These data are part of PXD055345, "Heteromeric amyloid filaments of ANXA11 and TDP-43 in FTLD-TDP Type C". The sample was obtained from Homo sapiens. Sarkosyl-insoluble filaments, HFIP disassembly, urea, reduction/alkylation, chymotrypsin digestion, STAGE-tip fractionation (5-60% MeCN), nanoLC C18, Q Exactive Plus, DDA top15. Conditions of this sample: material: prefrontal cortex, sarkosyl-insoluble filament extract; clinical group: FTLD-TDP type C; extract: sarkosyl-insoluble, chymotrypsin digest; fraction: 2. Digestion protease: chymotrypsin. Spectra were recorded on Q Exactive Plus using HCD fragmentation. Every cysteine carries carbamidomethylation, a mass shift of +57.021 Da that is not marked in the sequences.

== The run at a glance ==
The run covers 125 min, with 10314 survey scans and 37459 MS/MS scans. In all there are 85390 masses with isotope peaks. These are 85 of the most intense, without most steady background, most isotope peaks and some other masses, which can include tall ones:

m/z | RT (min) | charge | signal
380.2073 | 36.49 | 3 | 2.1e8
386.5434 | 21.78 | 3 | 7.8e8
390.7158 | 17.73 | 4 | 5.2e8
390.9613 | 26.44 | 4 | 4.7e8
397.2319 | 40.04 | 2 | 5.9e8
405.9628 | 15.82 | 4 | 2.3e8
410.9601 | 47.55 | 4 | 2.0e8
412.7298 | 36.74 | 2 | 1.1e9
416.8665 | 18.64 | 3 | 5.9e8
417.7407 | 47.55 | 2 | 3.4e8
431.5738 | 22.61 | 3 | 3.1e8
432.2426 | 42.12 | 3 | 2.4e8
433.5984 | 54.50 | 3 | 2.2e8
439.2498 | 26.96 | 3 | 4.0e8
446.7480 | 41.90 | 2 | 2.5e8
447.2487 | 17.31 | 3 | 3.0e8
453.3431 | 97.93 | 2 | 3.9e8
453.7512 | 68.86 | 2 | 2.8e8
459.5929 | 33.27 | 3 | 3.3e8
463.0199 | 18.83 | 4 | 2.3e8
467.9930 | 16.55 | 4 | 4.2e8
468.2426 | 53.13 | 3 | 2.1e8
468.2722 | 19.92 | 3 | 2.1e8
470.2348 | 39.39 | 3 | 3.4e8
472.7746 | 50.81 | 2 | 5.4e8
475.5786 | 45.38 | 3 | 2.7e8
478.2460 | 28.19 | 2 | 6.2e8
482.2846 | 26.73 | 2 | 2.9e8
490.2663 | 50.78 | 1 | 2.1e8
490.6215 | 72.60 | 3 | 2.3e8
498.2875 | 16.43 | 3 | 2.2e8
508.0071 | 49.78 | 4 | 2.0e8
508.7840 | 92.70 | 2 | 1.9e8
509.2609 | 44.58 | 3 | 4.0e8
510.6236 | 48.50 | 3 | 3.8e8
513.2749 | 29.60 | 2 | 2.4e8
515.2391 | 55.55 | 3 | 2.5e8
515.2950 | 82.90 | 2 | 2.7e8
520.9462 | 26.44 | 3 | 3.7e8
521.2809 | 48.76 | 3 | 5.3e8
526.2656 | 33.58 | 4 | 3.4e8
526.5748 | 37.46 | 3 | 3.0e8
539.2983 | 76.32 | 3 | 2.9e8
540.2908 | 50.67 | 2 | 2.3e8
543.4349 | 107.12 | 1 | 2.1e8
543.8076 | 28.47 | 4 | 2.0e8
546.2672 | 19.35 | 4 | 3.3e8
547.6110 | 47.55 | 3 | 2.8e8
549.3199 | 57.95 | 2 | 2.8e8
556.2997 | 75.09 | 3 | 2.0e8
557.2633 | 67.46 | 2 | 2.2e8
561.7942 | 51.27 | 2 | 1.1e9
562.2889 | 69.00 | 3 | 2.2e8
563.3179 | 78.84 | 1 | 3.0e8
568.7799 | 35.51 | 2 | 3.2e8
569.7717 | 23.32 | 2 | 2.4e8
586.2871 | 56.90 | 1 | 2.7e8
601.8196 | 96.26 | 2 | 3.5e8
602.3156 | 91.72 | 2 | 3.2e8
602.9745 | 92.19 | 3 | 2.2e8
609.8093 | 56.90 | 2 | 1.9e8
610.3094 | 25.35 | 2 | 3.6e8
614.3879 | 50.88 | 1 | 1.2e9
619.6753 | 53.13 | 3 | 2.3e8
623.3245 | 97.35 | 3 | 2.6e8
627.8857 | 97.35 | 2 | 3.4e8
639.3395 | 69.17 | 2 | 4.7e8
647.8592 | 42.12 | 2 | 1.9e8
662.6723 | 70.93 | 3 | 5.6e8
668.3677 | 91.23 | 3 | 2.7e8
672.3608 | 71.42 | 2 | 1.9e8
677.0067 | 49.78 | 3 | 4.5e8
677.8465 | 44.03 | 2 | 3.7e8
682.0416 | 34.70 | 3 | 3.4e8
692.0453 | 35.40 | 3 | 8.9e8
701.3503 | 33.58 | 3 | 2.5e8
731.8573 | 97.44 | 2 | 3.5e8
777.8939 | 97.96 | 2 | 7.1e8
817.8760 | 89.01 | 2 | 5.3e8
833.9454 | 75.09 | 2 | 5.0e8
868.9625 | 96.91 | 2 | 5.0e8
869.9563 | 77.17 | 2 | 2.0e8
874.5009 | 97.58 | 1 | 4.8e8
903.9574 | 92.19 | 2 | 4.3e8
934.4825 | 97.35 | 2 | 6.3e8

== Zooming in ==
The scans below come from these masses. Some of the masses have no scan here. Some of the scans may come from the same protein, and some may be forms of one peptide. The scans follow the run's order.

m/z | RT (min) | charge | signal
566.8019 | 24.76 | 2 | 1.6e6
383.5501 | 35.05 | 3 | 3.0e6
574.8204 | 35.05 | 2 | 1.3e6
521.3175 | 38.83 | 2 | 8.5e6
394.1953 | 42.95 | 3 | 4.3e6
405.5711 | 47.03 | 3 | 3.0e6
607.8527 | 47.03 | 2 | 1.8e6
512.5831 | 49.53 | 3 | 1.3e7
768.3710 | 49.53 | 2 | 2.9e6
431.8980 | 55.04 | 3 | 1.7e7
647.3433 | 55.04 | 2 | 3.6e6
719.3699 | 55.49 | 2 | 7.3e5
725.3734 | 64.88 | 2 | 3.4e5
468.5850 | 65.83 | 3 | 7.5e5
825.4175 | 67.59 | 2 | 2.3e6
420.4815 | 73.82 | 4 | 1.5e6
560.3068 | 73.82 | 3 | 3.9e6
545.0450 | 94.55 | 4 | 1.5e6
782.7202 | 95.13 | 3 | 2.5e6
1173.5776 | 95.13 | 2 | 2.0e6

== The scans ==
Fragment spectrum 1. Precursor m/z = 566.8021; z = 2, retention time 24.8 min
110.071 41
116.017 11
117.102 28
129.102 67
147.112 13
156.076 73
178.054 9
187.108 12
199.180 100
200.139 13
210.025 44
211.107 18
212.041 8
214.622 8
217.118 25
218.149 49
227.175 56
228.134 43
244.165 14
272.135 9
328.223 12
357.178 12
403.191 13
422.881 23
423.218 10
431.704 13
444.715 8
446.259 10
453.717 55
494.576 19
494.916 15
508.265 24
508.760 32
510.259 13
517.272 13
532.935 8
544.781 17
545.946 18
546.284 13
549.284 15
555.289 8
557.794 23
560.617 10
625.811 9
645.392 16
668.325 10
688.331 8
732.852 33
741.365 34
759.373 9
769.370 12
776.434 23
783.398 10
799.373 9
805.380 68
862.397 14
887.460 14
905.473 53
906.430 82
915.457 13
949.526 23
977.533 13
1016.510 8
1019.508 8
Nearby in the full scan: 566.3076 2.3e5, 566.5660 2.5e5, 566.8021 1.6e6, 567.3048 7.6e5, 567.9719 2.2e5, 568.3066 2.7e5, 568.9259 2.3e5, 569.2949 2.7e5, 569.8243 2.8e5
What it could be:
- VQEMAKLDAK (near certain, 99%)
Assignments: y1-H2O at 129.102; y1 at 147.112; a2 at 200.139; b2-NH3 at 211.107; y2 at 218.149; b2 at 228.134; b3 at 357.178; y4 at 446.259; y9-H2O++ at 508.265; y9-NH3++ at 508.760; y9++ at 517.272; precursor-H2O++ at 557.794; y6 at 645.392; y7 at 776.434; b7-NH3 at 783.398; y8-H2O at 887.460; y8 at 905.473; b8 at 915.457; y9-NH3 at 1016.510

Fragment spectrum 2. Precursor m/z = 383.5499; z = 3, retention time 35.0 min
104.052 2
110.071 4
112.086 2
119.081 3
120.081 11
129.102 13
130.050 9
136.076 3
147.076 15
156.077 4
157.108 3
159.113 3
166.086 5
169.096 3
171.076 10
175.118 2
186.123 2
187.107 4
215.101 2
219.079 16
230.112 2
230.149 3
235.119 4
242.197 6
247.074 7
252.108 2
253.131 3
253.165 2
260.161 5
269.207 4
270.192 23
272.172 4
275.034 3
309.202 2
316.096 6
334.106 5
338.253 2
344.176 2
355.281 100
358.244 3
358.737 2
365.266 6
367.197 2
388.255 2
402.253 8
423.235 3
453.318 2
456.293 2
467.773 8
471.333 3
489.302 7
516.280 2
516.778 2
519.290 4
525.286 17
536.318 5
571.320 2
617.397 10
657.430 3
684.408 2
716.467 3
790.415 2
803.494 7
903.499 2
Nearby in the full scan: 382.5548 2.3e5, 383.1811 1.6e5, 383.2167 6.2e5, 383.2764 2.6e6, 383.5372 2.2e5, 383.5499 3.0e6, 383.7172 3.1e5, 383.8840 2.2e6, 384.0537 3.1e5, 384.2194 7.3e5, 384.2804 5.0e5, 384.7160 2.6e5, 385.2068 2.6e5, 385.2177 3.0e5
What it could be:
- VDMSVKTKIQ (near certain, 99%)
Assignments: imm(M) at 104.052; y1-NH3 at 130.050; y1 at 147.076; a2 at 187.107; b2 at 215.101; y2 at 260.161; y5++ at 309.202; int(DMS-H2O) at 316.096; int(DMS) at 334.106; int(KTK) at 358.244; y6++ at 358.737; y3 at 388.255; y7++ at 402.253; y8++ at 467.773; y4 at 489.302; y9-H2O++ at 516.280; y9-NH3++ at 516.778; y9++ at 525.286; y5 at 617.397; y6 at 716.467; y7 at 803.494

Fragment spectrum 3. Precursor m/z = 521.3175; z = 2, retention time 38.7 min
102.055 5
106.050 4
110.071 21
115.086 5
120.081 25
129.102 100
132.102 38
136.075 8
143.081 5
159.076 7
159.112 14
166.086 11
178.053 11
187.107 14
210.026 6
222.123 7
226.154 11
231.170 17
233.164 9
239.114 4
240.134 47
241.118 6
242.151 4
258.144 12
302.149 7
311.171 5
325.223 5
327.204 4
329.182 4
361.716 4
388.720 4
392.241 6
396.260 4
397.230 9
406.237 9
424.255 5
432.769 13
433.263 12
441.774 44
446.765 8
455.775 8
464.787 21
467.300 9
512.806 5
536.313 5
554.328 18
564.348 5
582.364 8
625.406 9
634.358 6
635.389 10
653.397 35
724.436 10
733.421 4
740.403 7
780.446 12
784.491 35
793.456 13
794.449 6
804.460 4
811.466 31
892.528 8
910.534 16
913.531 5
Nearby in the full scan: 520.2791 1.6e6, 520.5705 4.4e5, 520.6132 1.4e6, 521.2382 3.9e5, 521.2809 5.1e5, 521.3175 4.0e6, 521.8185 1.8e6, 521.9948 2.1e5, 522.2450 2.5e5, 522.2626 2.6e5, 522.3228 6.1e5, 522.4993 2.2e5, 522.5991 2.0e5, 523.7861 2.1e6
What it could be:
- KEPKVAASVL (near certain, 99%)
Assignments: imm(E) at 102.055; int(AA-CO) at 115.086; y1 at 132.102; int(AA) at 143.081; int(AS) at 159.076; int(SV-CO) at 159.112; int(SV) at 187.107; int(PK) at 226.154; y2 at 231.170; b2-H2O at 240.134; b2-NH3 at 241.118; int(VAA) at 242.151; b2 at 258.144; int(PKV) at 325.223; b6++ at 327.204; int(VAAS) at 329.182; int(PKVA) at 396.260; b8-H2O++ at 397.230; b8++ at 406.237; b9-H2O++ at 446.765; b9++ at 455.775; int(PKVAA) at 467.300; precursor-NH3++ at 512.806; int(PKVAAS) at 554.328; b5-H2O at 564.348; b5 at 582.364; a6 at 625.406; b6-H2O at 635.389; b6 at 653.397; b7 at 724.436; y8 at 784.491; b8-H2O at 793.456; b8 at 811.466; b9-H2O at 892.528; b9 at 910.534; y9 at 913.531

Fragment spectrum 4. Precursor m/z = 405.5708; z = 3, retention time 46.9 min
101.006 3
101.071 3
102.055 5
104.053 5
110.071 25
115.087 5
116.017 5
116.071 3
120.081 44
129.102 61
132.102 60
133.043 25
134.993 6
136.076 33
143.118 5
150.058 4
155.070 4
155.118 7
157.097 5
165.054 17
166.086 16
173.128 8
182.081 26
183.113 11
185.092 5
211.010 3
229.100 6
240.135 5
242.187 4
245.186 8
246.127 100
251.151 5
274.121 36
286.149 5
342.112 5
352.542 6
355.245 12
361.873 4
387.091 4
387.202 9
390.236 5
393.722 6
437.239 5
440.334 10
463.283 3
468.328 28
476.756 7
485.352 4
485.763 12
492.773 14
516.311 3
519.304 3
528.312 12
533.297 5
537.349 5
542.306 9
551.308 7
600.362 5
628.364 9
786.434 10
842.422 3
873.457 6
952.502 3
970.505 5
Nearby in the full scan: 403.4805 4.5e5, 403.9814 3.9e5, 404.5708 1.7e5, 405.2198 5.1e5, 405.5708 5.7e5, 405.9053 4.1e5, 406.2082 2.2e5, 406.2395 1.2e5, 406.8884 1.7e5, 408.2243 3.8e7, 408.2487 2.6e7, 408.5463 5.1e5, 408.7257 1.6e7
What it could be:
- KLEAKTDPSIL (very likely, 90%)
Assignments: imm(E) at 102.055; y1 at 132.102; b2 at 242.187; y2 at 245.186; b7++ at 393.722; b9-H2O++ at 476.756; b9++ at 485.763; b10-H2O++ at 533.297; b10++ at 542.306; b7 at 786.434; b9-H2O at 952.502

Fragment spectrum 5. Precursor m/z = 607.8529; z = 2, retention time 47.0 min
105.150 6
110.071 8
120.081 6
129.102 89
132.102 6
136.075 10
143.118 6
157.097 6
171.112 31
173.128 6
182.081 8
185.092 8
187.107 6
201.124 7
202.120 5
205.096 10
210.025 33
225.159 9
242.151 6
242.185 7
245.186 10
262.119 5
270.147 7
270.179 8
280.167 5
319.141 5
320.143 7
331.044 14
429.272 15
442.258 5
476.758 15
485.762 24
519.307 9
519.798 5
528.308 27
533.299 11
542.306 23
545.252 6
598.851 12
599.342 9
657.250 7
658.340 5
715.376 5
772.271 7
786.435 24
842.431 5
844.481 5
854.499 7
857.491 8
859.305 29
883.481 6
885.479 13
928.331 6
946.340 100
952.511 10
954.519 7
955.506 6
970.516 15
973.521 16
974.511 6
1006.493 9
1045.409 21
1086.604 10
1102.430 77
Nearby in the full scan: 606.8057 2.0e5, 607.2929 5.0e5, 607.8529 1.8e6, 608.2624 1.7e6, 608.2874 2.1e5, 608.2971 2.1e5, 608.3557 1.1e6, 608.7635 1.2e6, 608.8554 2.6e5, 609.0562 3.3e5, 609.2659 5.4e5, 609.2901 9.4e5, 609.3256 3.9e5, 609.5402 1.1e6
The same neutral mass as scan 4, at another charge and at about the same time. The peaks in common include scan 4's b2, b7, b9++, b10++, y1 and y2.
What it could be:
- KLEAKTDPSIL (near certain, 99%)
Assignments: y1 at 132.102; b2-NH3 at 225.159; b2 at 242.185; y2 at 245.186; y4 at 429.272; b4 at 442.258; b9-H2O++ at 476.758; b9++ at 485.762; b10-H2O++ at 533.299; b10++ at 542.306; precursor-H2O++ at 598.851; precursor-NH3++ at 599.342; b7 at 786.435; y8 at 844.481; b8 at 883.481; b9-H2O at 952.511; y9-H2O at 955.506; b9 at 970.516; y9 at 973.521; y10 at 1086.604

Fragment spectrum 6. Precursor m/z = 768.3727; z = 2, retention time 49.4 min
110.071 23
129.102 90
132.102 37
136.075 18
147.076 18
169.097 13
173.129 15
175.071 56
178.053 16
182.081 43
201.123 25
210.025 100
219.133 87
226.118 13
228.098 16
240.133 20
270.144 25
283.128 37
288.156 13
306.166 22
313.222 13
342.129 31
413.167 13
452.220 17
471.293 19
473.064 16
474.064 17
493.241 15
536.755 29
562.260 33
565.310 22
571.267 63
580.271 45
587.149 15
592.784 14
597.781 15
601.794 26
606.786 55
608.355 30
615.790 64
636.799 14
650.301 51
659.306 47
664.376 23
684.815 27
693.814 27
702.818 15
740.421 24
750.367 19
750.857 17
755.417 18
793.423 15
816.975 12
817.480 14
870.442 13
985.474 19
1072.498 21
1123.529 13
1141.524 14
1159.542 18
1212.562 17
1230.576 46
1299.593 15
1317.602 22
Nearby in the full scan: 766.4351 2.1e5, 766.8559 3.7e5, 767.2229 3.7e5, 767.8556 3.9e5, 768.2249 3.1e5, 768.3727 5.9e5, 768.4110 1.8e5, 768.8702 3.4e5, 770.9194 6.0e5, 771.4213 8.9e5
What it could be:
- KAISAHFDDSSASSL (near certain, 99%)
Assignments: imm(H) at 110.071; y1 at 132.102; int(SS-CO) at 147.076; int(SS) at 175.071; y2-H2O at 201.123; y2 at 219.133; y3-H2O at 288.156; y3 at 306.166; b3 at 313.222; b5 at 471.293; b9++ at 493.241; b10++ at 536.755; b11-H2O++ at 571.267; b11++ at 580.271; b12-H2O++ at 606.786; b6 at 608.355; b12++ at 615.790; b13-H2O++ at 650.301; b13++ at 659.306; b14-H2O++ at 693.814; b14++ at 702.818; b7 at 755.417; b8 at 870.442; b9 at 985.474; b10 at 1072.498; b11-H2O at 1141.524; b11 at 1159.542; b12-H2O at 1212.562; b12 at 1230.576; b13-H2O at 1299.593; b13 at 1317.602
Apparently also in the isolation window: SVHQLVENTDETY (2+), giving y1 at 182.081; y2 at 283.128; b5 at 565.310; b6 at 664.376; b7 at 793.423; b10 at 1123.529

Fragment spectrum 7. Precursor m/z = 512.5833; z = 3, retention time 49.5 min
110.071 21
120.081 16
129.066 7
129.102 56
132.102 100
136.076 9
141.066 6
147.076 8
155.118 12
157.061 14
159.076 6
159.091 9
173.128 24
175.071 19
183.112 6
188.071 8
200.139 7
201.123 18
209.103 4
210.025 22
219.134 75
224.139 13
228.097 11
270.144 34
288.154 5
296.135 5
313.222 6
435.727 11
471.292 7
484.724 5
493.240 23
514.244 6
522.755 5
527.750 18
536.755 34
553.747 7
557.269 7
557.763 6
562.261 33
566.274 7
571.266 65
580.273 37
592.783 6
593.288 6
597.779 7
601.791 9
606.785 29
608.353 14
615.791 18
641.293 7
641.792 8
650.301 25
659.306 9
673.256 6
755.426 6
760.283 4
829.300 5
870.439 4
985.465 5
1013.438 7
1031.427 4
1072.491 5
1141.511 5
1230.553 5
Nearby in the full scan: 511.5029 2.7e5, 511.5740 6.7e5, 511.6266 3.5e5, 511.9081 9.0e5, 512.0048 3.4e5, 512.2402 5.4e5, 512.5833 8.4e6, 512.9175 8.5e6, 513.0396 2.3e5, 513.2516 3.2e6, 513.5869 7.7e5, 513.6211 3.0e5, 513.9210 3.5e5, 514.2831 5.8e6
Same neutral mass as scan 6, in a different charge state and at about the same time. Recurring here: scan 6's b9, b9++, b10++, b11++, b12++, b13++, y1 and y2.
What it could be:
- KAISAHFDDSSASSL (near certain, 99%)
Assignments: imm(H) at 110.071; imm(F) at 120.081; y1 at 132.102; int(SA-H2O) at 141.066; int(SS-CO) at 147.076; int(SS-H2O) at 157.061; int(SA) at 159.076; int(SS) at 175.071; b2-NH3 at 183.112; b2 at 200.139; y2-H2O at 201.123; int(AH) at 209.103; y2 at 219.134; y3-H2O at 288.154; int(SAH) at 296.135; b3 at 313.222; b8++ at 435.727; b5 at 471.292; b9-NH3++ at 484.724; b9++ at 493.240; b10-H2O++ at 527.750; b10++ at 536.755; b11-H2O++ at 571.266; b11++ at 580.273; b12-H2O++ at 606.785; b6 at 608.353; b12++ at 615.791; b13-H2O++ at 650.301; b13++ at 659.306; b7 at 755.426; b8 at 870.439; b9 at 985.465

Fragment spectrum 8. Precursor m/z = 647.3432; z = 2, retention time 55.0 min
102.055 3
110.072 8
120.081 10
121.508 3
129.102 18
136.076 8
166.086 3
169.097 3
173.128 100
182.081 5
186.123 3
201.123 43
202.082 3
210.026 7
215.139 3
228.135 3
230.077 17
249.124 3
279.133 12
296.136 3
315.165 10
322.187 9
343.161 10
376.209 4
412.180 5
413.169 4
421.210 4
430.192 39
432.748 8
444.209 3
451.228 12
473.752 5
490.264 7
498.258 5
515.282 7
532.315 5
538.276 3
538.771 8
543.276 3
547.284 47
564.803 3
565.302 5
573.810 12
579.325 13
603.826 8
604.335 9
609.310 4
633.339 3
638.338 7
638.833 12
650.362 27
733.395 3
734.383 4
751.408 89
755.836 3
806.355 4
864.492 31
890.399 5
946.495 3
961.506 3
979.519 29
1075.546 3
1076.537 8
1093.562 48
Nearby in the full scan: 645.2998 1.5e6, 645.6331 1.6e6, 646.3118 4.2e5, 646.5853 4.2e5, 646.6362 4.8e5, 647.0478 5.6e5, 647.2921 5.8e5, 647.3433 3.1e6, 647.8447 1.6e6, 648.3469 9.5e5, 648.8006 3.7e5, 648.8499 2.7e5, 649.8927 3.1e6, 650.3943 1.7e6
What it could be:
- SLNDITAKERF (near certain, 99%)
Assignments: imm(E) at 102.055; imm(F) at 120.081; y1 at 166.086; a2 at 173.128; b2 at 201.123; int(ND-CO) at 202.082; int(IT) at 215.139; int(LN) at 228.135; int(ND) at 230.077; b3 at 315.165; y2 at 322.187; int(LND) at 343.161; y6++ at 376.209; b4-H2O at 412.180; b4-NH3 at 413.169; b4 at 430.192; y7++ at 432.748; int(NDIT) at 444.209; y3 at 451.228; y8++ at 490.264; a5 at 515.282; y9-H2O++ at 538.276; y9-NH3++ at 538.771; b5 at 543.276; y9++ at 547.284; b10++ at 564.803; y4 at 579.325; y10++ at 603.826; y5-NH3 at 633.339; precursor-H2O++ at 638.338; precursor-NH3++ at 638.833; y5 at 650.362; y6-H2O at 733.395; y6-NH3 at 734.383; y6 at 751.408; y7 at 864.492; y8-H2O at 961.506; y8 at 979.519; y9-H2O at 1075.546; y9-NH3 at 1076.537; y9 at 1093.562

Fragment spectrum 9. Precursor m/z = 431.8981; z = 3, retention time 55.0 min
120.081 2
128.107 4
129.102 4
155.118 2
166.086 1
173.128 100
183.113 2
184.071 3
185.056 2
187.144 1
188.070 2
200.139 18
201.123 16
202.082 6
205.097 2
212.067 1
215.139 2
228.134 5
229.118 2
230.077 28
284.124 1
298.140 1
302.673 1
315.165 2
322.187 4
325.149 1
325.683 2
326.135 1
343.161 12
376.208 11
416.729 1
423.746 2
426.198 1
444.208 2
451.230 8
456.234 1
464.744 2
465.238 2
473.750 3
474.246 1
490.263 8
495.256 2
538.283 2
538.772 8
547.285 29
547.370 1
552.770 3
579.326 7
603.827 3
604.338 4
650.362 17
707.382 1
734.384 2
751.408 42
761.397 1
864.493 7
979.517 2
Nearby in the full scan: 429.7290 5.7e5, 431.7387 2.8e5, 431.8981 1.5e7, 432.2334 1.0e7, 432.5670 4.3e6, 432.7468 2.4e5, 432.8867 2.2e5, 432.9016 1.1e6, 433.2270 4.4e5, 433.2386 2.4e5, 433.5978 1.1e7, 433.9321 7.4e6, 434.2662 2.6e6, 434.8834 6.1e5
The same neutral mass as scan 8, in a different charge state and at about the same time. Shared peaks include that scan's y5, y6, y6++, y7, y8, y8++, y9++ and y10++.
What it could be:
- SLNDITAKERF (near certain, 99%)
Assignments: imm(F) at 120.081; y1 at 166.086; a2 at 173.128; b2-H2O at 183.113; int(IT-CO) at 187.144; int(AK) at 200.139; b2 at 201.123; int(ND-CO) at 202.082; int(IT) at 215.139; int(LN) at 228.134; int(DI) at 229.118; int(ND) at 230.077; b3-NH3 at 298.140; b3 at 315.165; y2 at 322.187; y5++ at 325.683; int(LND) at 343.161; y6++ at 376.208; y7-H2O++ at 423.746; int(NDIT) at 444.208; y3 at 451.230; y8++ at 490.263; y9-H2O++ at 538.283; y9-NH3++ at 538.772; y9++ at 547.285; y4 at 579.326; y10++ at 603.827; y5 at 650.362; y6-NH3 at 734.384; y6 at 751.408; y7 at 864.493; y8 at 979.517

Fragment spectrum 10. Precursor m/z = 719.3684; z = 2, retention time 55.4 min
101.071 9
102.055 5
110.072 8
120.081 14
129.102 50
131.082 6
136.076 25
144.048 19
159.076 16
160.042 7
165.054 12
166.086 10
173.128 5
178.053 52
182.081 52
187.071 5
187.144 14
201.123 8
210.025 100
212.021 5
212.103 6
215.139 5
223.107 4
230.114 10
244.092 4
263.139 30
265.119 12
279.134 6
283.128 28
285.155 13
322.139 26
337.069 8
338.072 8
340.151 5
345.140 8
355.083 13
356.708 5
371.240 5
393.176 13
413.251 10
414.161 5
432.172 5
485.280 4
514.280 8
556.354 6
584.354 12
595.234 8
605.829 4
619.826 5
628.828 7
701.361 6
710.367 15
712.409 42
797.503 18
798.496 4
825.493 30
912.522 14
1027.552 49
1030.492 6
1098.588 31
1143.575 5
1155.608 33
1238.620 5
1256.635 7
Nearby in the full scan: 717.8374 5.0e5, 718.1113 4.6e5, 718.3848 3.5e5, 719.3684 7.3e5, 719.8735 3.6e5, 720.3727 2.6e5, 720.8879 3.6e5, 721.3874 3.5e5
What it could be:
- TIRNVQLSDAGTY (near certain, 99%)
Assignments: imm(Q) at 101.071; int(GT-CO) at 131.082; imm(Y) at 136.076; int(GT) at 159.076; int(LS-CO) at 173.128; y1 at 182.081; int(DA) at 187.071; a2 at 187.144; int(LS) at 201.123; int(AGT-H2O) at 212.103; b2 at 215.139; int(AGT) at 230.114; int(DAG) at 244.092; y2-H2O at 265.119; y2 at 283.128; y3-H2O at 322.139; y3 at 340.151; int(DAGT) at 345.140; b6++ at 356.708; b3 at 371.240; y4-H2O at 393.176; b7++ at 413.251; b4 at 485.280; b9++ at 514.280; a5 at 556.354; b5 at 584.354; y6-H2O at 595.234; b12-H2O++ at 619.826; b12++ at 628.828; precursor-H2O++ at 710.367; b6 at 712.409; a7 at 797.503; b7 at 825.493; b8 at 912.522; b9 at 1027.552; b10 at 1098.588; b11 at 1155.608

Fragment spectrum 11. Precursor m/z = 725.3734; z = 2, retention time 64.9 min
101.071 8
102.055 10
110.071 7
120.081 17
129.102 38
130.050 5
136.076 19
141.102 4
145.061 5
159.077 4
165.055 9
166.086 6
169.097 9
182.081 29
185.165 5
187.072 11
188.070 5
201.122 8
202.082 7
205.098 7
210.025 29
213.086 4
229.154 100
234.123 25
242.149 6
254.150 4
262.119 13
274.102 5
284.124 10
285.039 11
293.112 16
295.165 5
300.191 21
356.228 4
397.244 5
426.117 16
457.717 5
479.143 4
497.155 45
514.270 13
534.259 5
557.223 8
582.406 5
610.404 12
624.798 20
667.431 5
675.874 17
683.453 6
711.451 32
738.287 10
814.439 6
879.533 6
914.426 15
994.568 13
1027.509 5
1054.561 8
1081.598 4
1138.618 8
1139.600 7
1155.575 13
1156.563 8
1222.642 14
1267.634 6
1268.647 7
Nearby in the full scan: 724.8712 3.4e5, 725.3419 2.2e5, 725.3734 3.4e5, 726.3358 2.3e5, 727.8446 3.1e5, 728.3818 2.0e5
What it could be:
- RLLQVTPADSGEY with an M+1 precursor (near certain, 99%)
Assignments: imm(Q) at 101.071; imm(E) at 102.055; imm(Y) at 136.076; y1 at 182.081; y2-H2O at 293.112; b6++ at 356.228; a5 at 582.406; b5 at 610.404; a6 at 683.453; b6 at 711.451; y7 at 738.287; b8 at 879.533; b9 at 994.568; b10 at 1081.598; b11 at 1138.618

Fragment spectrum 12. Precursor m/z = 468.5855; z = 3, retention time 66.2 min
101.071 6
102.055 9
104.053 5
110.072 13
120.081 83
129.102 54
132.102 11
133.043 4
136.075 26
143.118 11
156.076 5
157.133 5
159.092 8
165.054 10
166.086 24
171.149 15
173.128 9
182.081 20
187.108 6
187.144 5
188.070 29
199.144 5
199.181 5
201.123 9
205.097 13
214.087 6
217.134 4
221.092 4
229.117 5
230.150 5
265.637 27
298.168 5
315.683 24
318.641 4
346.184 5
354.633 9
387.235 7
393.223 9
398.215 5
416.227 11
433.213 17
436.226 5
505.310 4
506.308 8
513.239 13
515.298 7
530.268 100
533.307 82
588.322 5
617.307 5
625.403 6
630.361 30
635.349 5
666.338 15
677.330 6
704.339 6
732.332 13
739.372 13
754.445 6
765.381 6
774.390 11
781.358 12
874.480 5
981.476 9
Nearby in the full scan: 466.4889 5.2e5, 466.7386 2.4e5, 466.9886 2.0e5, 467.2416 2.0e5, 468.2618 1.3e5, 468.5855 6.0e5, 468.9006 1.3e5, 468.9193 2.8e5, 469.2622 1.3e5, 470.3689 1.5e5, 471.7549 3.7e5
What it could be:
- KSVAFPPFPSGRN (near certain, 99%)
Assignments: imm(F) at 120.081; int(SV) at 187.108; y5++ at 265.637; b6++ at 315.683; y3 at 346.184; int(PSGR) at 398.215; y4 at 433.213; y8++ at 436.226; a5 at 505.310; y5-NH3 at 513.239; b5-H2O at 515.298; y5 at 530.268; b5 at 533.307; b6 at 630.361; y6 at 677.330; y7 at 774.390; b8 at 874.480

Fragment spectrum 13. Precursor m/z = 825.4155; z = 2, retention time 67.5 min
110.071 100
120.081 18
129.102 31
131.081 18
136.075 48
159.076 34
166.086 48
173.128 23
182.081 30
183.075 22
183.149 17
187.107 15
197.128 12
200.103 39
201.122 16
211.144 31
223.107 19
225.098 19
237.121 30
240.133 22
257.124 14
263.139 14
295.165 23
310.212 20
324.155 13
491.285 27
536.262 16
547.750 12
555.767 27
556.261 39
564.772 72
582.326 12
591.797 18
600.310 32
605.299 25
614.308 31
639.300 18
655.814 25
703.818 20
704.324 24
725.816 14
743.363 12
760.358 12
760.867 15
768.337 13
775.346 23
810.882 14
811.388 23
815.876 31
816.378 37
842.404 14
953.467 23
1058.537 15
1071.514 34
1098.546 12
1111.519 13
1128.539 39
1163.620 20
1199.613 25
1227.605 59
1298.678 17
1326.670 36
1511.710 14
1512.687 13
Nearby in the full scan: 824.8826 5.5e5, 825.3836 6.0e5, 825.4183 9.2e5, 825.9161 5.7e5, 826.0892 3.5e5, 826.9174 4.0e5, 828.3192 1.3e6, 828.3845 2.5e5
What it could be:
- AENGRLSNTQGVVSAF (very likely, 90%)
Assignments: imm(F) at 120.081; y1 at 166.086; b2-H2O at 183.075; y2 at 237.121; y3 at 324.155; b10++ at 536.262; b11-H2O++ at 555.767; b11-NH3++ at 556.261; b11++ at 564.772; b12-H2O++ at 605.299; b12++ at 614.308; b8 at 842.404; b10 at 1071.514; b11-NH3 at 1111.519; b11 at 1128.539; a12 at 1199.613; b12 at 1227.605; a13 at 1298.678; b13 at 1326.670

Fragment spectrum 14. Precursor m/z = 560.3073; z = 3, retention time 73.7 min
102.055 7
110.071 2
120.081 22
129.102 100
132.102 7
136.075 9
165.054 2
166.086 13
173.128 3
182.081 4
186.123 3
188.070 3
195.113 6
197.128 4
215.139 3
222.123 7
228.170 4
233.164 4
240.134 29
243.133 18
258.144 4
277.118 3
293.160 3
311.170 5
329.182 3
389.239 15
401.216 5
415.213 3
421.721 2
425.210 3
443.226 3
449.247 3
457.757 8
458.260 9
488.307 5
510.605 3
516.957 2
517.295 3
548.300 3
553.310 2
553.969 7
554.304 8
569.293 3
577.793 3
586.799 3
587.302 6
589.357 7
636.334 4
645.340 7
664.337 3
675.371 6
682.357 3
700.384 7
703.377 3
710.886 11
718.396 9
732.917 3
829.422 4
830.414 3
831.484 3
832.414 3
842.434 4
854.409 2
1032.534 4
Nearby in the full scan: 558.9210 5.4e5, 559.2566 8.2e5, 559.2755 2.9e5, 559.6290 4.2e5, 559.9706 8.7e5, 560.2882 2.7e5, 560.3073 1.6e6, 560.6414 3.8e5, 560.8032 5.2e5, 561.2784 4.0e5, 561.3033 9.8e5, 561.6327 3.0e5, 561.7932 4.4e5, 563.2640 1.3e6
What it could be:
- EKAGGKEFLETVKEL with an M+1 precursor (near certain, 99%)
Assignments: a1 at 102.055; imm(F) at 120.081; y1 at 132.102; int(GK) at 186.123; int(VK) at 228.170; b2-H2O at 240.134; y2-H2O at 243.133; b2 at 258.144; int(EF) at 277.118; b3-H2O at 311.170; b3 at 329.182; y3 at 389.239; b8-H2O++ at 415.213; b5-H2O at 425.210; b5 at 443.226; int(ETVK) at 458.260; y4 at 488.307; y14+++ at 516.957; y14+++ isotope at 517.295; b6-H2O at 553.310; precursor-H2O+++ at 553.969; y9++ at 554.304; b11-H2O++ at 586.799; b11-NH3++ at 587.302; y5 at 589.357; b12-H2O++ at 636.334; b12++ at 645.340; y12++ at 675.371; b7-H2O at 682.357; y6-H2O at 700.384; y13++ at 710.886; y6 at 718.396; b8-H2O at 829.422; b8-NH3 at 830.414; y7 at 831.484

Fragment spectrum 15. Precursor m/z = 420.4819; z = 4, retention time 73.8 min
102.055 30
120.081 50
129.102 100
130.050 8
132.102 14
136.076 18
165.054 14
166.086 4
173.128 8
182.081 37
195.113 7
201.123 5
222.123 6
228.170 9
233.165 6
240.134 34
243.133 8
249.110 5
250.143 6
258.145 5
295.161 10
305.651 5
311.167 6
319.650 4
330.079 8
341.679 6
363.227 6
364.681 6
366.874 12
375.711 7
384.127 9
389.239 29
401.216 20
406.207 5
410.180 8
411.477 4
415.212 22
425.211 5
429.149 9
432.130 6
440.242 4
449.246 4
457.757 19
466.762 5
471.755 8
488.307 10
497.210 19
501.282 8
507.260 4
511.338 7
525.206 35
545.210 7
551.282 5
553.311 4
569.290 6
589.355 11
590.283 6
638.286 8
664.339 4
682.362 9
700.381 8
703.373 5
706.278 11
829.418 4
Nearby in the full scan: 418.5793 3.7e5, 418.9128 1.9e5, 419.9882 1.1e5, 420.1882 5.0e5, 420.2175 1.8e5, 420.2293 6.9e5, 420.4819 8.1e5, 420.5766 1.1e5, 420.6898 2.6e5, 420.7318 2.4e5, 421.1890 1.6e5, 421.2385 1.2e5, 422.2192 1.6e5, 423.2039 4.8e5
What it could be:
- EKAGGKEFLETVKEL with an M+1 precursor (very likely, 90%)
Assignments: a1 at 102.055; imm(F) at 120.081; y1 at 132.102; b2-H2O at 240.134; y2-H2O at 243.133; b2 at 258.145; b3-H2O at 311.167; b7-H2O++ at 341.679; y3 at 389.239; b8-H2O++ at 415.212; b5-H2O at 425.211; b9-H2O++ at 471.755; y4 at 488.307; b6-H2O at 553.311; y5 at 589.355; y6-H2O at 700.381; b8-H2O at 829.418

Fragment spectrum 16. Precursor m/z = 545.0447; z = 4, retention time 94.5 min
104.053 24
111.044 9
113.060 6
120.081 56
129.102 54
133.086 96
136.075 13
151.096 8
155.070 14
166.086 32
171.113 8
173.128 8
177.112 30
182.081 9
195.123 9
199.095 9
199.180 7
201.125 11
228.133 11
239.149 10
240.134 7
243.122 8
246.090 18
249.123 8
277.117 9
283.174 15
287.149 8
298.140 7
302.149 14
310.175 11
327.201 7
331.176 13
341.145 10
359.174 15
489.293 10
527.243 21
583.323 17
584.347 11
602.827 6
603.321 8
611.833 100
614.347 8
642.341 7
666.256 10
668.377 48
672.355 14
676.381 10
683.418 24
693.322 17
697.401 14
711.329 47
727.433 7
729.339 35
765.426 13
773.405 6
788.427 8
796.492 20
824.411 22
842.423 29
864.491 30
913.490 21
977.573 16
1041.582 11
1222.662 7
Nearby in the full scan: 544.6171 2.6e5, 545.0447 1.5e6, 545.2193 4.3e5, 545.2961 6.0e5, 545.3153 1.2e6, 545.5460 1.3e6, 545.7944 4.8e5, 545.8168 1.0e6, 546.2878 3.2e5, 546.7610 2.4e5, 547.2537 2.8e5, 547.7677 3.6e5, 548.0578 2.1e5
What it could be:
- EAKTDPSILGGMIVRIGEKY (very likely, 90%)
Assignments: imm(M) at 104.053; imm(Y) at 136.075; y1 at 182.081; int(LGG) at 228.133; int(GGM) at 246.090; y2 at 310.175; int(LGGM) at 359.174; y8++ at 489.293; b5-H2O at 527.243; y10++ at 583.323; y11-H2O++ at 602.827; y11-NH3++ at 603.321; y11++ at 611.833; y12++ at 668.377; b7-H2O at 711.329; b7 at 729.339; y6 at 765.426; b8-H2O at 824.411; b8 at 842.423; y7 at 864.491; y8 at 977.573; y11 at 1222.662

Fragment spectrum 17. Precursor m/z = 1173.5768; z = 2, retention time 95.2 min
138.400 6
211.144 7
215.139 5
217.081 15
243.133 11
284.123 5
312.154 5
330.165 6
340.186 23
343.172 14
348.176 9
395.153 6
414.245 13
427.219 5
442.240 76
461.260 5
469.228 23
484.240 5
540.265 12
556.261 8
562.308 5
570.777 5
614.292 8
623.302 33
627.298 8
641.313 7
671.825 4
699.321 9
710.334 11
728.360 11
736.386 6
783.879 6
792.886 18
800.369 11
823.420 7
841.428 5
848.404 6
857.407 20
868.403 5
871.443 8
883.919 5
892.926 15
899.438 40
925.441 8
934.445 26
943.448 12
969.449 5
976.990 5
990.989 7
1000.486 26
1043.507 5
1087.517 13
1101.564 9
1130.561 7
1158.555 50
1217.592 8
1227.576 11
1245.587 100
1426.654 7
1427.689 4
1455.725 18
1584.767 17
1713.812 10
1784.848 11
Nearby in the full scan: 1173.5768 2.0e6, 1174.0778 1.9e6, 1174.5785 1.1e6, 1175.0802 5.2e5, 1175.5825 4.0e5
What it could be:
- RGEVPCTVTSASPLEEATLSEL (near certain, 99%)
Assignments: int(PL) at 211.144; int(TL) at 215.139; int(SE) at 217.081; y2-H2O at 243.133; y3-H2O at 330.165; int(PLE) at 340.186; b3 at 343.172; y3 at 348.176; a4 at 414.245; int(SPLE) at 427.219; b4 at 442.240; y4 at 461.260; int(PLEE) at 469.228; int(PLEEA) at 540.265; y5 at 562.308; b11-H2O++ at 570.777; b12-H2O++ at 614.292; b12++ at 623.302; int(PLEEAT) at 641.313; b13++ at 671.825; b6 at 699.321; b14++ at 728.360; b15-H2O++ at 783.879; b15++ at 792.886; b7 at 800.369; b16-H2O++ at 848.404; b16++ at 857.407; a8 at 871.443; b17-H2O++ at 883.919; b17++ at 892.926; b8 at 899.438; b18-H2O++ at 934.445; b18++ at 943.448; b19-H2O++ at 990.989; b9 at 1000.486; b20++ at 1043.507; b10 at 1087.517; y10 at 1101.564; a11 at 1130.561; b11 at 1158.555; a12 at 1217.592; b12-H2O at 1227.576; b12 at 1245.587; b14 at 1455.725; b15 at 1584.767; b16 at 1713.812; b17 at 1784.848

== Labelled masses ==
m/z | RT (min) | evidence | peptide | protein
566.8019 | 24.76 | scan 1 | VQEMAKLDAK | MACROH2A2
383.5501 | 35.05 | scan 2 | VDMSVKTKIQ | ATP5PO
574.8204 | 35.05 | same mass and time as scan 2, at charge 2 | VDMSVKTKIQ | ATP5PO
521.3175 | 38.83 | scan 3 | KEPKVAASVL | ATP5PO
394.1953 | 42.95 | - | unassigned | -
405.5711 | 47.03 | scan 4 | KLEAKTDPSIL | ATP5PO
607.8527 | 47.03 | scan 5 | KLEAKTDPSIL | ATP5PO
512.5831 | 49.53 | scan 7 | KAISAHFDDSSASSL | MACROH2A2
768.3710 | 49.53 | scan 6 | KAISAHFDDSSASSL | MACROH2A2
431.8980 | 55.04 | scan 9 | SLNDITAKERF | ATP5PO
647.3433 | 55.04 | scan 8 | SLNDITAKERF | ATP5PO
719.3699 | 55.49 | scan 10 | TIRNVQLSDAGTY | HSPG2
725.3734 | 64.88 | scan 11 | RLLQVTPADSGEY with an M+1 precursor | HSPG2
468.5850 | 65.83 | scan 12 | KSVAFPPFPSGRN | MACROH2A2
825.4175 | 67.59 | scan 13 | AENGRLSNTQGVVSAF | ATP5PO
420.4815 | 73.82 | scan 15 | EKAGGKEFLETVKEL with an M+1 precursor | MACROH2A2
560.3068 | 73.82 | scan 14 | EKAGGKEFLETVKEL with an M+1 precursor | MACROH2A2
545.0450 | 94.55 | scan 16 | EAKTDPSILGGMIVRIGEKY | ATP5PO
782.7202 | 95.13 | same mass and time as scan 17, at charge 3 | RGEVPCTVTSASPLEEATLSEL | ATP5PO
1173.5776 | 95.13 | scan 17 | RGEVPCTVTSASPLEEATLSEL | ATP5PO

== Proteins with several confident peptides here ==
- Scans 1, 6, 7, 12, 14 and 15: 4 peptides of Core histone macro-H2A.2 (MACROH2A2, Q9P0M6). These scans cover residues 234-248, 307-319, 332-346 and 363-372 of its 372 residues.
- Scans 2, 3, 4, 5, 8, 9, 13, 16 and 17: 7 peptides of ATP synthase peripheral stalk subunit OSCP, mitochondrial (ATP5PO, P48047). These scans cover residues 70-79, 91-101, 113-128, 136-157 and 172-203 of its 213 residues.
- Scans 10 and 11: 2 peptides of Basement membrane-specific heparan sulfate proteoglycan core protein (HSPG2, P98160). These scans cover residues 1826-1838 and 2489-2501 of its 4391 residues.